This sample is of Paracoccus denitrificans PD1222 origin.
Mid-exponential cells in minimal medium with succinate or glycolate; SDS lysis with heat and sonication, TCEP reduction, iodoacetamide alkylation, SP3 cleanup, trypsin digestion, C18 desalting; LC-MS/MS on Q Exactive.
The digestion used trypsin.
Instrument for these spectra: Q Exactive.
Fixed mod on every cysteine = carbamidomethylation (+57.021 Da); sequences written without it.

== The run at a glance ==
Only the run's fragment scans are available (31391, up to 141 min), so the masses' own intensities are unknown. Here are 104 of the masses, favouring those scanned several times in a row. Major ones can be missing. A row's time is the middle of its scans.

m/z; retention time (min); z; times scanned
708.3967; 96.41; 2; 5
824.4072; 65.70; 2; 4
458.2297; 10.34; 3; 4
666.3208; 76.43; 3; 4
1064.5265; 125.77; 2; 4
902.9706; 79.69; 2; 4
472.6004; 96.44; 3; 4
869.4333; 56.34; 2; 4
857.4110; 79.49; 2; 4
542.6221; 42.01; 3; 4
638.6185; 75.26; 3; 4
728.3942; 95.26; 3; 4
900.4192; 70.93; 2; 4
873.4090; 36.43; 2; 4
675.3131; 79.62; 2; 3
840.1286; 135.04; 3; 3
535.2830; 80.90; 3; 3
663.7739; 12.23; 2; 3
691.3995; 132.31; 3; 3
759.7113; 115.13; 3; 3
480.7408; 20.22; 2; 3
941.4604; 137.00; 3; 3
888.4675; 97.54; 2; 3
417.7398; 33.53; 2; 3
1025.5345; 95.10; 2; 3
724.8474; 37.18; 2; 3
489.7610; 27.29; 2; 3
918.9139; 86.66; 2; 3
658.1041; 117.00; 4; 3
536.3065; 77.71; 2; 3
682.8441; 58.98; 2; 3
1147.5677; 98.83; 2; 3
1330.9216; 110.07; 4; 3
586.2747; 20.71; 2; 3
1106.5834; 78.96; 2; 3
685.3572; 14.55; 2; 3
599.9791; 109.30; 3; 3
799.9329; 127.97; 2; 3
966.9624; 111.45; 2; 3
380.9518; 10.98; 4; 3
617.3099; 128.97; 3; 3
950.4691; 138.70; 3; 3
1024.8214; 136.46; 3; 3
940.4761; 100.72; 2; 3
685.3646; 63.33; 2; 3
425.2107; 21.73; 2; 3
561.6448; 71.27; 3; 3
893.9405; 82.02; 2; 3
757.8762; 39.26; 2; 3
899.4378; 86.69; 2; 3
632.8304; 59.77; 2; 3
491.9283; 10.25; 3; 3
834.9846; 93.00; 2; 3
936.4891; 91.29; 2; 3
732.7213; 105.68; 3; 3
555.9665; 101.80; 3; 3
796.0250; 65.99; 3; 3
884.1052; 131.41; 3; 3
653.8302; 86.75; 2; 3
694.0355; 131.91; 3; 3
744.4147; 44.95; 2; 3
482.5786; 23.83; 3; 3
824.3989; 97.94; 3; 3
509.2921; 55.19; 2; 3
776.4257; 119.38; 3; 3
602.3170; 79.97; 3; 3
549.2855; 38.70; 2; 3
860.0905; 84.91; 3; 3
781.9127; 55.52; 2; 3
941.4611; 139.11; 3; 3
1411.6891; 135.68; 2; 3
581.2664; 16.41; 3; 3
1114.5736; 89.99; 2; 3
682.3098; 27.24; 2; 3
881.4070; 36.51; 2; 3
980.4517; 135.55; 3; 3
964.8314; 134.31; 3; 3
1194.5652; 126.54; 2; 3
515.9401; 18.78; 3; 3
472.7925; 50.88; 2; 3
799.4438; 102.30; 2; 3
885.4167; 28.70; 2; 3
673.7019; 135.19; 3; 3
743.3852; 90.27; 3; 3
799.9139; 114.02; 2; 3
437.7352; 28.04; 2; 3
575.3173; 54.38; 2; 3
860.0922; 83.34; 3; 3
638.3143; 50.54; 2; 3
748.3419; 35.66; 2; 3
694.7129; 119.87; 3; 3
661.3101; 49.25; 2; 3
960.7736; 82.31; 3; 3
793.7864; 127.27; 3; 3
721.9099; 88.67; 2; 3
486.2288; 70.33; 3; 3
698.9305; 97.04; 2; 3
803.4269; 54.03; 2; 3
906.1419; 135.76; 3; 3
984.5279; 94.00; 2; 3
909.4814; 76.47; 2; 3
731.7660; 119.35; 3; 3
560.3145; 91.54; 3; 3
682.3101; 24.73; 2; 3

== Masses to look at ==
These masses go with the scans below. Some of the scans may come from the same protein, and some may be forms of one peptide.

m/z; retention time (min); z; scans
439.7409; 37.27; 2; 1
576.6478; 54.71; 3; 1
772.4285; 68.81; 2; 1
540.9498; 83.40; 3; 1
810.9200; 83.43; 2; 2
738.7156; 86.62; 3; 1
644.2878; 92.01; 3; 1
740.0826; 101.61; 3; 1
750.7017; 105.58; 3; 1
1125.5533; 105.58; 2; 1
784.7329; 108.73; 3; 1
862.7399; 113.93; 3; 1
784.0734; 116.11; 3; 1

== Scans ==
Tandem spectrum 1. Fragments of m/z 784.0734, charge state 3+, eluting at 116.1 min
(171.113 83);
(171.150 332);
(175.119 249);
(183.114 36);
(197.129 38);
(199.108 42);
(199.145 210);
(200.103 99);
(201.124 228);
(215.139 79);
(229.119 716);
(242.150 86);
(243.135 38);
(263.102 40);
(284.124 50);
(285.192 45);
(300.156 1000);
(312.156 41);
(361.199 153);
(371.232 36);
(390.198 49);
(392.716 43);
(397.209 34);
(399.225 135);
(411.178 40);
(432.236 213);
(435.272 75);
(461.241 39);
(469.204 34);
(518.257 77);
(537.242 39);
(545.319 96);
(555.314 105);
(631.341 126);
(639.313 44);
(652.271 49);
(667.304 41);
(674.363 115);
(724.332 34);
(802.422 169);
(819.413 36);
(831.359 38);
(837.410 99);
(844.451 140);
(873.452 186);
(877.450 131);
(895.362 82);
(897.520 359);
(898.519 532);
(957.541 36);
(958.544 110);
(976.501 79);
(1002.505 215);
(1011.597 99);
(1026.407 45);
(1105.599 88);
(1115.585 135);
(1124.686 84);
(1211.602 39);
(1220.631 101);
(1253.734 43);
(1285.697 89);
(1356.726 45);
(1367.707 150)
Interpreted peaks:
* 171.113 = internal AV
* 175.119 = y1
* 197.129 = internal VP
* 199.108 = internal PT
* 200.103 = internal AQ
* 201.124 = a2
* 215.139 = internal LE-CO
* 229.119 = b2
* 242.150 = internal AGL
* 243.135 = internal LE
* 300.156 = b3
* 361.199 = y2
* 371.232 = a4
* 399.225 = b4
* 432.236 = y3
* 469.204 = internal PDGGAA
* 545.319 = y4
* 674.363 = y5
* 802.422 = y6
* 873.452 = y7
* 877.450 = y17 2+
* 976.501 = y19 2+
* 1002.505 = y8
* 1115.585 = y9
* 1285.697 = y11
* 1356.726 = y12
ID: DLAVPTPDGGAAGLLEAQEIAWR
Probability correct: 0.99
Other contenders: none close

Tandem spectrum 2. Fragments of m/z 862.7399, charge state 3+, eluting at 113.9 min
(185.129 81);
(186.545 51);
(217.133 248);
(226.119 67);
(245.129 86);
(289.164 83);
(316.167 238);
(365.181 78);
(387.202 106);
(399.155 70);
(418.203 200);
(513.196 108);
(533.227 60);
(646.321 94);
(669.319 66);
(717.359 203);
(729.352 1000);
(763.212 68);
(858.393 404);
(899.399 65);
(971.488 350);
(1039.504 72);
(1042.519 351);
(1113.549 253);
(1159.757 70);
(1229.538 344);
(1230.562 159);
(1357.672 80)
Interpreted peaks:
* 185.129 = internal AL
* 217.133 = internal PF-CO
* 245.129 = internal PF
* 289.164 = y3
* 316.167 = internal FAP
* 365.181 = y7 2+
* 387.202 = internal AFAP
* 418.203 = y4
* 513.196 = internal PDDAN
* 533.227 = y5
* 646.321 = b7
* 717.359 = b8
* 729.352 = y7
* 858.393 = y8
* 971.488 = y9
* 1042.519 = y10
* 1113.549 = y11
* 1229.538 = b13
* 1357.672 = y13
ID: AALGDAFAPDDANPFAALEPVDEGGR
Probability correct: 0.90
Other contenders: none close

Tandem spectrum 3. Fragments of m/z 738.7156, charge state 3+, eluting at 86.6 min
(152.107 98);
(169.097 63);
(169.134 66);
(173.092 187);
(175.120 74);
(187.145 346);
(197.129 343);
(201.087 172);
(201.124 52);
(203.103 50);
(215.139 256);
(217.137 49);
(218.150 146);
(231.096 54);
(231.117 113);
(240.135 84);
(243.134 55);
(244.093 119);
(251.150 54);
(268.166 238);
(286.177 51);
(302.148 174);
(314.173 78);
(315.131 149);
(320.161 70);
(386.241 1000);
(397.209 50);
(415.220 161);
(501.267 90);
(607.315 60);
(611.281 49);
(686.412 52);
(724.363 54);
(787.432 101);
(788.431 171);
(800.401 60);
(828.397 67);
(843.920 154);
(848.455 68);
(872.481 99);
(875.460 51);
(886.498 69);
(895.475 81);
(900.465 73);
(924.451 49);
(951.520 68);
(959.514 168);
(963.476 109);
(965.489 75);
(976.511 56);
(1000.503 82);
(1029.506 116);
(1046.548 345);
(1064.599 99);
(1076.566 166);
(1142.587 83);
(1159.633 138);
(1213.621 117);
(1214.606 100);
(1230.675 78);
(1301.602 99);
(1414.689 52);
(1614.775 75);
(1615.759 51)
Interpreted peaks:
* 169.097 = internal PA
* 173.092 = internal TA
* 187.145 = a2
* 197.129 = b2-H2O
* 201.087 = internal AE
* 201.124 = y2-NH3
* 215.139 = b2
* 218.150 = y2
* 240.135 = internal PAA
* 243.134 = internal EL
* 251.150 = internal LH
* 268.166 = b3-H2O
* 286.177 = b3
* 314.173 = internal AEL
* 386.241 = y4
* 397.209 = b4-H2O
* 415.220 = b4
* 501.267 = y5
* 607.315 = y11 2+
* 800.401 = y15 2+
* 843.920 = y16 2+
* 848.455 = y8
* 900.465 = y17 2+
* 963.476 = y9
* 1000.503 = y19 2+
* 1076.566 = y10
* 1213.621 = y11
ID: LTAELSSADLHLDYAIDPAAK
Probability correct: 0.99
Other contenders: none close

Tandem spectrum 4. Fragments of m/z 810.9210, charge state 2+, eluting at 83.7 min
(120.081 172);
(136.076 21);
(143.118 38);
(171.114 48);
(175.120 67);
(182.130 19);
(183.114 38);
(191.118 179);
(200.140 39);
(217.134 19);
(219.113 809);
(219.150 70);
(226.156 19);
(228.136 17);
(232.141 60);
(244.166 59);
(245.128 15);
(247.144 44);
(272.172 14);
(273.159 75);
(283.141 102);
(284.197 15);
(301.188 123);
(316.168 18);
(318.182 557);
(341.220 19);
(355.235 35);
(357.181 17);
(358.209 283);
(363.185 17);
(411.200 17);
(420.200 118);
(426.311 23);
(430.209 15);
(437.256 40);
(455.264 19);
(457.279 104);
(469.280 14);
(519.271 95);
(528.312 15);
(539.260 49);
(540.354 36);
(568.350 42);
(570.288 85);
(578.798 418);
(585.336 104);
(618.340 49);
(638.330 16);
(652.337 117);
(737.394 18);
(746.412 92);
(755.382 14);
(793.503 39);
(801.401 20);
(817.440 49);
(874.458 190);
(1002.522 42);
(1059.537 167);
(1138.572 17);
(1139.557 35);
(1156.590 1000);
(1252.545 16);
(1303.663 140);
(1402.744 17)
Interpreted peaks:
* 120.081 = immonium F
* 175.120 = y1
* 191.118 = a2
* 200.140 = internal QV-CO
* 217.134 = internal FP-CO
* 219.113 = b2
* 219.150 = internal FV-CO
* 228.136 = internal QV
* 232.141 = y2
* 245.128 = internal FP
* 247.144 = internal FV
* 283.141 = internal PGQ
* 318.182 = b3
* 363.185 = y3
* 411.200 = internal PGQGA
* 420.200 = y4
* 430.209 = internal FPGQ
* 519.271 = y5
* 539.260 = internal PGQGAQ
* 570.288 = y12-NH3 2+
* 578.798 = y12 2+
* 618.340 = y6
* 652.337 = y13 2+
* 817.440 = y8
* 874.458 = y9
* 1002.522 = y10
* 1059.537 = y11
* 1139.557 = y12-NH3
* 1156.590 = y12
* 1303.663 = y13
ID: AFVFPGQGAQVVGMGR
Probability correct: 0.99
Other contenders: none close

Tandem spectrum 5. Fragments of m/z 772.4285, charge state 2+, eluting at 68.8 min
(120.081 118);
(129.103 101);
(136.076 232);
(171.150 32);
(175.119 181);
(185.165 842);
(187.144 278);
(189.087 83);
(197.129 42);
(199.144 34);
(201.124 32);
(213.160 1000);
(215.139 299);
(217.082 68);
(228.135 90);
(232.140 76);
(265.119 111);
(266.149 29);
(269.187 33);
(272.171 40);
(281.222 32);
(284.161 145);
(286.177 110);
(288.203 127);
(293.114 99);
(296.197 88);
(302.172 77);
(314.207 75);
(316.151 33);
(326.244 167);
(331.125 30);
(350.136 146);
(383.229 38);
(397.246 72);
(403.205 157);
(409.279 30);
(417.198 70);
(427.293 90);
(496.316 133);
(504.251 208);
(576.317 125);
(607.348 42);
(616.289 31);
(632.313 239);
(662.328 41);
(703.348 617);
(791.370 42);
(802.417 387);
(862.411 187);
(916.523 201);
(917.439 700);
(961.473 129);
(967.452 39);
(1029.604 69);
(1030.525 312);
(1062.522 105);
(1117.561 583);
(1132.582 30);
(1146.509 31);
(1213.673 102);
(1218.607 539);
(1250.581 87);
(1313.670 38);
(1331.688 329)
Interpreted peaks:
* 175.119 = y1
* 185.165 = a2
* 187.144 = internal LT-CO
* 189.087 = internal TS
* 197.129 = internal LT-H2O
* 201.124 = internal SL
* 213.160 = b2
* 215.139 = internal LT
* 284.161 = internal LTS-H2O
* 296.197 = internal VLT-H2O
* 302.172 = internal LTS
* 314.207 = internal VLT
* 316.151 = internal SLD
* 326.244 = b3
* 403.205 = y4
* 409.279 = b4-H2O
* 417.198 = internal TSLD
* 427.293 = b4
* 496.316 = b5-H2O
* 504.251 = y5
* 632.313 = y6
* 703.348 = y7
* 802.417 = y8
* 917.439 = y9
* 1030.525 = y10
* 1117.561 = y11
* 1218.607 = y12
* 1313.670 = y13-H2O
* 1331.688 = y13
ID: LVLTSLDVAQTGGNR
Probability correct: 0.99
Other contenders: none close

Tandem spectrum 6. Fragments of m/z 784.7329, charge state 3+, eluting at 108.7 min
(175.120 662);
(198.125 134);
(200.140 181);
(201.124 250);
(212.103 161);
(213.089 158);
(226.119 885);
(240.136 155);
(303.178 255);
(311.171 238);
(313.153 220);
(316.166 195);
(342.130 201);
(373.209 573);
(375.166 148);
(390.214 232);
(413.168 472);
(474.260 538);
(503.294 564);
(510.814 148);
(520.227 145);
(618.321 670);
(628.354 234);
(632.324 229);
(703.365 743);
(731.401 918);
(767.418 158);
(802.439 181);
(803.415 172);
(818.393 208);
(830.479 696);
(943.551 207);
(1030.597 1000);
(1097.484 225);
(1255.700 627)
Interpreted peaks:
* 175.120 = y1
* 198.125 = internal PQ-CO
* 201.124 = internal SL
* 212.103 = internal PGG
* 213.089 = internal PD
* 226.119 = internal PQ
* 303.178 = y3
* 311.171 = internal PGGV
* 313.153 = internal PQS
* 342.130 = internal PDE
* 375.166 = b3
* 390.214 = y4
* 413.168 = internal PDEA
* 503.294 = y5
* 618.321 = y6
* 628.354 = y12 2+
* 731.401 = y7
* 830.479 = y8
* 943.551 = y9
* 1030.597 = y10
* 1097.484 = b11
* 1255.700 = y12
ID: STWPDEAPGGVPQSLVLDISGAR
Probability correct: 0.99
Other contenders: none close

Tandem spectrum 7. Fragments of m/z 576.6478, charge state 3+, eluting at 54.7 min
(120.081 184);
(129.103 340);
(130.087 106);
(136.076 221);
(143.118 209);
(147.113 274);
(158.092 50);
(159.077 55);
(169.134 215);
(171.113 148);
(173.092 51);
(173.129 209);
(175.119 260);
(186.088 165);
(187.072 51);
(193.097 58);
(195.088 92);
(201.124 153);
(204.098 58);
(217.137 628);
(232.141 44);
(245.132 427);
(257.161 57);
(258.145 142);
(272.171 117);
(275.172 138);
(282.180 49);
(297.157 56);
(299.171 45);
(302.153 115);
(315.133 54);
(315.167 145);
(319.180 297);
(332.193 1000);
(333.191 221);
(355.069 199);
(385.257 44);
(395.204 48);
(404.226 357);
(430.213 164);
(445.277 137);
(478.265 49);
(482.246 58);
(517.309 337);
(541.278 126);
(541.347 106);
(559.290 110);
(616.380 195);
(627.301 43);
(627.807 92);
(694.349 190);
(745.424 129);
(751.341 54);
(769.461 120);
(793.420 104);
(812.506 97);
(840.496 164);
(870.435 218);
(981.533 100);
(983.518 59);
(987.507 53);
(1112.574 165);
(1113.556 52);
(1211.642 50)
Interpreted peaks:
* 158.092 = y1-NH3
* 173.129 = a2
* 175.119 = y1
* 201.124 = b2
* 232.141 = y2
* 333.191 = y3
* 404.226 = y4
* 517.309 = y5
* 616.380 = y6
* 745.424 = y7
* 840.496 = y8-H2O
* 870.435 = b8
* 983.518 = b9
* 1211.642 = b11
ID: LSTRPEEGIEVIATGR
Probability correct: 0.99
Other contenders: none close

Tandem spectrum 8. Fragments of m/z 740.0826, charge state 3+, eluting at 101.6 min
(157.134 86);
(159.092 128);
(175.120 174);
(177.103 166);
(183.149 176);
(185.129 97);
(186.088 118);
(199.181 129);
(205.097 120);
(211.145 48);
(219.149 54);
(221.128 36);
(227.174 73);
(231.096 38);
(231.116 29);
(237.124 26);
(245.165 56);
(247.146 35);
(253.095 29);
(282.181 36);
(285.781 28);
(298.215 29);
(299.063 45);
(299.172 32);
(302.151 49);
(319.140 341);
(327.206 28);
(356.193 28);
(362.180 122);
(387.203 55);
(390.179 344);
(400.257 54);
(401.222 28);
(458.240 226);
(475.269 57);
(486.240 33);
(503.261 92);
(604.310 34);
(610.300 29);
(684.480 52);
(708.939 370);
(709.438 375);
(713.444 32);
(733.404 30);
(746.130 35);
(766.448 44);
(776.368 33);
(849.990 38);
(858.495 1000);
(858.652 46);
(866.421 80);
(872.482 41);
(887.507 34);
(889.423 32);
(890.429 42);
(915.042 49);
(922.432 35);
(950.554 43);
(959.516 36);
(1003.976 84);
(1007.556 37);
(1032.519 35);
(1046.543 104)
Interpreted peaks:
* 157.134 = internal AL-CO
* 175.120 = y1
* 177.103 = a2
* 183.149 = internal LP-CO
* 185.129 = internal AL
* 186.088 = internal NA
* 199.181 = internal LI-CO
* 205.097 = b2
* 211.145 = internal LP
* 227.174 = internal LI
* 282.181 = internal ALP
* 299.172 = internal NAL
* 319.140 = b3
* 362.180 = a4
* 390.179 = b4
* 400.257 = y7 2+
* 475.269 = a5
* 486.240 = b5-NH3
* 503.261 = b5
* 684.480 = y6
* 708.939 = y13 2+
* 709.438 = y13 2+ iso1
* 766.448 = y14 2+
* 849.990 = y16-NH3 2+
* 858.495 = y16 2+
* 915.042 = y17 2+
* 950.554 = y18 2+
ID: GFNALPSDGPLPRPDLIIVAR
Probability correct: 0.90
Other contenders: none close

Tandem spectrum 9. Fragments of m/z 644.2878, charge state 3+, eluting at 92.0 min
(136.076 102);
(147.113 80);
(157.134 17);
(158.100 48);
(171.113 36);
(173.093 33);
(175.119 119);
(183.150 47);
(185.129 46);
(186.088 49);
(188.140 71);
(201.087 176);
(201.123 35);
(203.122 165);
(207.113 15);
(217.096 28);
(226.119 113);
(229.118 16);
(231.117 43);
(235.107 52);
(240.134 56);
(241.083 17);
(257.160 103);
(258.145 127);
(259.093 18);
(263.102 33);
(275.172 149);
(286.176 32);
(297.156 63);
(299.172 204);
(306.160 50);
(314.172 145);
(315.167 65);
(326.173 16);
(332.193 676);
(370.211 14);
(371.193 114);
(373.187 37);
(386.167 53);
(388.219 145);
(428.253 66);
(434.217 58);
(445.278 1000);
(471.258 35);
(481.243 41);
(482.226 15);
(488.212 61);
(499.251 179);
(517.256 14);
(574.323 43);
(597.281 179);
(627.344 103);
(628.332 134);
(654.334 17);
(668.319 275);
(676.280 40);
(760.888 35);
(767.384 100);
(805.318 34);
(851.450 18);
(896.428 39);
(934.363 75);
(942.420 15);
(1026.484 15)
Interpreted peaks:
* 136.076 = immonium Y
* 175.119 = y1
* 203.122 = a2
* 231.117 = b2
* 306.160 = y2
* 434.217 = y3
* 597.281 = y4
* 668.319 = y5
* 767.384 = y6
* 896.428 = y7
ID: MVPQFDGMEEVAYQMR
Probability correct: 0.99
Other contenders: none close

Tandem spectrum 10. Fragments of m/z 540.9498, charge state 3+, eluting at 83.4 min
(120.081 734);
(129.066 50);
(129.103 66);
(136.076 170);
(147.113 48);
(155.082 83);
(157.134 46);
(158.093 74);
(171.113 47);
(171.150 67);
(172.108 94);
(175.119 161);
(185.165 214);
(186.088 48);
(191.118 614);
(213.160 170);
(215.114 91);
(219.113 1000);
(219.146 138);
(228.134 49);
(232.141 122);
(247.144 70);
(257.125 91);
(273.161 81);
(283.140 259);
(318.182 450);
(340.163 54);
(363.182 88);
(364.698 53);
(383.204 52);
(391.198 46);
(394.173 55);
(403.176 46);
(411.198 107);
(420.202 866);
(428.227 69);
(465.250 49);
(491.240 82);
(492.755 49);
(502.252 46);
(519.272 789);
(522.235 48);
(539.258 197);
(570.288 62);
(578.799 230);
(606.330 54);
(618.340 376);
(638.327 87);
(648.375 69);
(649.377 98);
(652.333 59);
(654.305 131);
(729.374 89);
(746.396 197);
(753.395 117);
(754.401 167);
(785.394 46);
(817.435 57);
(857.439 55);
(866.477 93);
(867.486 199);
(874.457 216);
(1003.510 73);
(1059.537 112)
Same neutral mass as scan 4, in a different charge state and at about the same time. The peaks in common include that scan's y4, y5, y6, y8, y9, y11, y12 2+ and y13 2+.
Interpreted peaks:
* 120.081 = immonium F
* 129.066 = internal GA
* 155.082 = internal PG
* 158.093 = y1-NH3
* 175.119 = y1
* 186.088 = internal GQ
* 191.118 = a2
* 215.114 = y2-NH3
* 219.113 = b2
* 228.134 = internal QV
* 232.141 = y2
* 247.144 = internal FV
* 257.125 = internal QGA
* 283.140 = internal PGQ
* 318.182 = b3
* 340.163 = internal PGQG
* 363.182 = y3
* 403.176 = y4-NH3
* 411.198 = internal PGQGA
* 420.202 = y4
* 465.250 = b4
* 519.272 = y5
* 539.258 = internal PGQGAQ
* 570.288 = y12-NH3 2+
* 578.799 = y12 2+
* 618.340 = y6
* 652.333 = y13 2+
* 729.374 = b7-H2O
* 746.396 = y7
* 817.435 = y8
* 857.439 = b9-H2O
* 874.457 = y9
* 1003.510 = b10
* 1059.537 = y11
ID: AFVFPGQGAQVVGMGR
Probability correct: 0.99
Other contenders: none close

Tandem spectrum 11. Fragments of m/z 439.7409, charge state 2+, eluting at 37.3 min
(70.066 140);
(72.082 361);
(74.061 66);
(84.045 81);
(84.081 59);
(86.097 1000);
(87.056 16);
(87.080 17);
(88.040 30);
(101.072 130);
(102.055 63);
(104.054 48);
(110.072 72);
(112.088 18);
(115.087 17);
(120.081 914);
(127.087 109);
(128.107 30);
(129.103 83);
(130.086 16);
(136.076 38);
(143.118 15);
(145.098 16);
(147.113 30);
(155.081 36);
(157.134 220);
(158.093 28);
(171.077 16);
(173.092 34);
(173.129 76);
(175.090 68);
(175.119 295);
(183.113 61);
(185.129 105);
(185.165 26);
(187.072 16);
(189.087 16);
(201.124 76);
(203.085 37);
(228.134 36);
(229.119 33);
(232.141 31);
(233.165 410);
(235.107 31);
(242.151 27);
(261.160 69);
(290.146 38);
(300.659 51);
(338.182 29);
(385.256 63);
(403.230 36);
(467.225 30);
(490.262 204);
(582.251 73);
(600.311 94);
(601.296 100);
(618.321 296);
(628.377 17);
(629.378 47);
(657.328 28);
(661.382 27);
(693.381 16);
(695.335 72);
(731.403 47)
Interpreted peaks:
* 84.045 = immonium Q-NH3
* 86.097 = immonium L/I
* 88.040 = immonium D
* 101.072 = immonium Q
* 112.088 = immonium R-NH3
* 120.081 = immonium F
* 158.093 = y1-NH3
* 173.129 = internal SL-CO
* 175.119 = y1
* 183.113 = internal SL-H2O
* 201.124 = internal SL
* 229.119 = internal LD
* 233.165 = a2
* 242.151 = internal LQ
* 261.160 = b2
* 290.146 = y2
* 300.659 = y5-H2O 2+
* 403.230 = y3
* 490.262 = y4
* 600.311 = y5-H2O
* 601.296 = y5-NH3
* 618.321 = y5
* 731.403 = y6
ID: FLQSLDR
Probability correct: 0.99
Other contenders: none close

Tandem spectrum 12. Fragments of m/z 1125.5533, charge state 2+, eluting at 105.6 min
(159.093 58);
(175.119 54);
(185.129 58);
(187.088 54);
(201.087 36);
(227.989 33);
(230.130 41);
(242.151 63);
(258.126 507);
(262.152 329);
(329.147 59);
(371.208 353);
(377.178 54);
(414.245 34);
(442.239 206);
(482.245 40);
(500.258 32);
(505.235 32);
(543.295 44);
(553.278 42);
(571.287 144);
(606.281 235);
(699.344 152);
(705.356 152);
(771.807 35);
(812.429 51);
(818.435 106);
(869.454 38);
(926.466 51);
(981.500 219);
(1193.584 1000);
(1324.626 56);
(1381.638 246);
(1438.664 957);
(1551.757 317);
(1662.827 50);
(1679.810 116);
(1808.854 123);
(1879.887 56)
Interpreted peaks:
* 159.093 = immonium W
* 175.119 = y1
* 185.129 = internal LA
* 201.087 = internal AE
* 230.130 = a2
* 242.151 = internal QI
* 258.126 = b2
* 262.152 = y2
* 329.147 = internal AEQ
* 371.208 = b3
* 377.178 = y3
* 442.239 = b4
* 505.235 = y4
* 543.295 = a5
* 553.278 = b5-H2O
* 571.287 = b5
* 606.281 = y5
* 699.344 = b6
* 705.356 = y6
* 812.429 = b7
* 818.435 = y7
* 869.454 = b8
* 926.466 = b9
* 981.500 = y8
* 1193.584 = y10
* 1324.626 = y11
* 1381.638 = y12
* 1438.664 = y13
* 1551.757 = y14
* 1679.810 = y15
* 1808.854 = y16
* 1879.887 = y17
ID: AWLAEQIGGMPDYLVTQDSR
Probability correct: 0.90
Other contenders: none close

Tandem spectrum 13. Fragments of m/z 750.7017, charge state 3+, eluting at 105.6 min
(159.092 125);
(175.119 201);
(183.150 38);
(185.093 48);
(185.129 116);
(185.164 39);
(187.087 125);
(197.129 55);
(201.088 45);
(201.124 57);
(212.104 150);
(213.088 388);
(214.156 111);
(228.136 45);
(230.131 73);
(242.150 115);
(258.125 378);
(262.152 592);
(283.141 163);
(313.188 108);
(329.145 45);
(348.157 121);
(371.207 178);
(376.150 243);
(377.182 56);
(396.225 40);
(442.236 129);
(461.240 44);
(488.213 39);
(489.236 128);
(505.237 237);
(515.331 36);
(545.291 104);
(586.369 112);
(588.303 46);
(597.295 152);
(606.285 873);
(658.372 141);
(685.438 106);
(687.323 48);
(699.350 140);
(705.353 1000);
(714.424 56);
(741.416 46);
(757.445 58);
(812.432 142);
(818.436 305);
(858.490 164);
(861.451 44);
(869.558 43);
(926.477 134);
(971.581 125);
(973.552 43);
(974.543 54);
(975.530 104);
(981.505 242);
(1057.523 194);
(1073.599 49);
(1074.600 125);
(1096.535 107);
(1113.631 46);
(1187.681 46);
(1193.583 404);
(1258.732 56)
The same neutral mass as scan 12, at another charge and at about the same time. Recurring here: that scan's y2, y3, y4, y5, y6, y7, y8 and y10.
Interpreted peaks:
* 159.092 = immonium W
* 175.119 = y1
* 185.093 = internal PD-CO
* 185.129 = internal LA
* 201.088 = internal AE
* 201.124 = internal VT
* 213.088 = internal PD
* 214.156 = internal QI-CO
* 228.136 = internal IGG
* 230.131 = a2
* 242.150 = internal QI
* 258.125 = b2
* 262.152 = y2
* 329.145 = internal AEQ
* 371.207 = b3
* 376.150 = internal PDY
* 377.182 = y3
* 488.213 = y4-NH3
* 489.236 = internal PDYL
* 505.237 = y4
* 588.303 = internal PDYLV
* 597.295 = y10 2+
* 606.285 = y5
* 699.350 = b6
* 705.353 = y6
* 812.432 = b7
* 818.436 = y7
* 926.477 = b9
* 981.505 = y8
* 1057.523 = b10
* 1096.535 = y9
* 1193.583 = y10
ID: AWLAEQIGGMPDYLVTQDSR
Probability correct: 0.99
Other contenders: none close

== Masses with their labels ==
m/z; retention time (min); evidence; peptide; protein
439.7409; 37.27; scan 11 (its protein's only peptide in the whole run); FLQSLDR; Pden_1915 (rests on one peptide)
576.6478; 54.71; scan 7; LSTRPEEGIEVIATGR; xseA
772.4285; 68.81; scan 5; LVLTSLDVAQTGGNR; DUF2125 domain-containing protein (A1BBW4)
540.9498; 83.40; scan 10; AFVFPGQGAQVVGMGR; Malonyl CoA-acyl carrier protein transacylase (A1B2X3)
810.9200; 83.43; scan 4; AFVFPGQGAQVVGMGR; Malonyl CoA-acyl carrier protein transacylase (A1B2X3)
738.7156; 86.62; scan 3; LTAELSSADLHLDYAIDPAAK; DUF2125 domain-containing protein (A1BBW4)
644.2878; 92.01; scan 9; MVPQFDGMEEVAYQMR; DUF2125 domain-containing protein (A1BBW4)
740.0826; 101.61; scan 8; GFNALPSDGPLPRPDLIIVAR; xseA
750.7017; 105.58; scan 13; AWLAEQIGGMPDYLVTQDSR; DUF2125 domain-containing protein (A1BBW4)
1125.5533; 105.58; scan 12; AWLAEQIGGMPDYLVTQDSR; DUF2125 domain-containing protein (A1BBW4)
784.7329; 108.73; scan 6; STWPDEAPGGVPQSLVLDISGAR; DUF2125 domain-containing protein (A1BBW4)
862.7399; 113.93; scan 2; AALGDAFAPDDANPFAALEPVDEGGR; DUF2125 domain-containing protein (A1BBW4)
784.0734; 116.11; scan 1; DLAVPTPDGGAAGLLEAQEIAWR; DUF2125 domain-containing protein (A1BBW4)

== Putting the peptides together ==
- Scans 1, 2, 3, 5, 6, 9, 12 and 13: 7 peptides of DUF2125 domain-containing protein (Pden_4948, A1BBW4). These scans cover residues 34-59, 64-146, 148-162 and 233-252 of its 323 residues.
- Scans 7 and 8: 2 peptides of Exodeoxyribonuclease 7 large subunit (xseA, A1B9A0). These scans cover residues 75-90 and 195-215 of its 519 residues.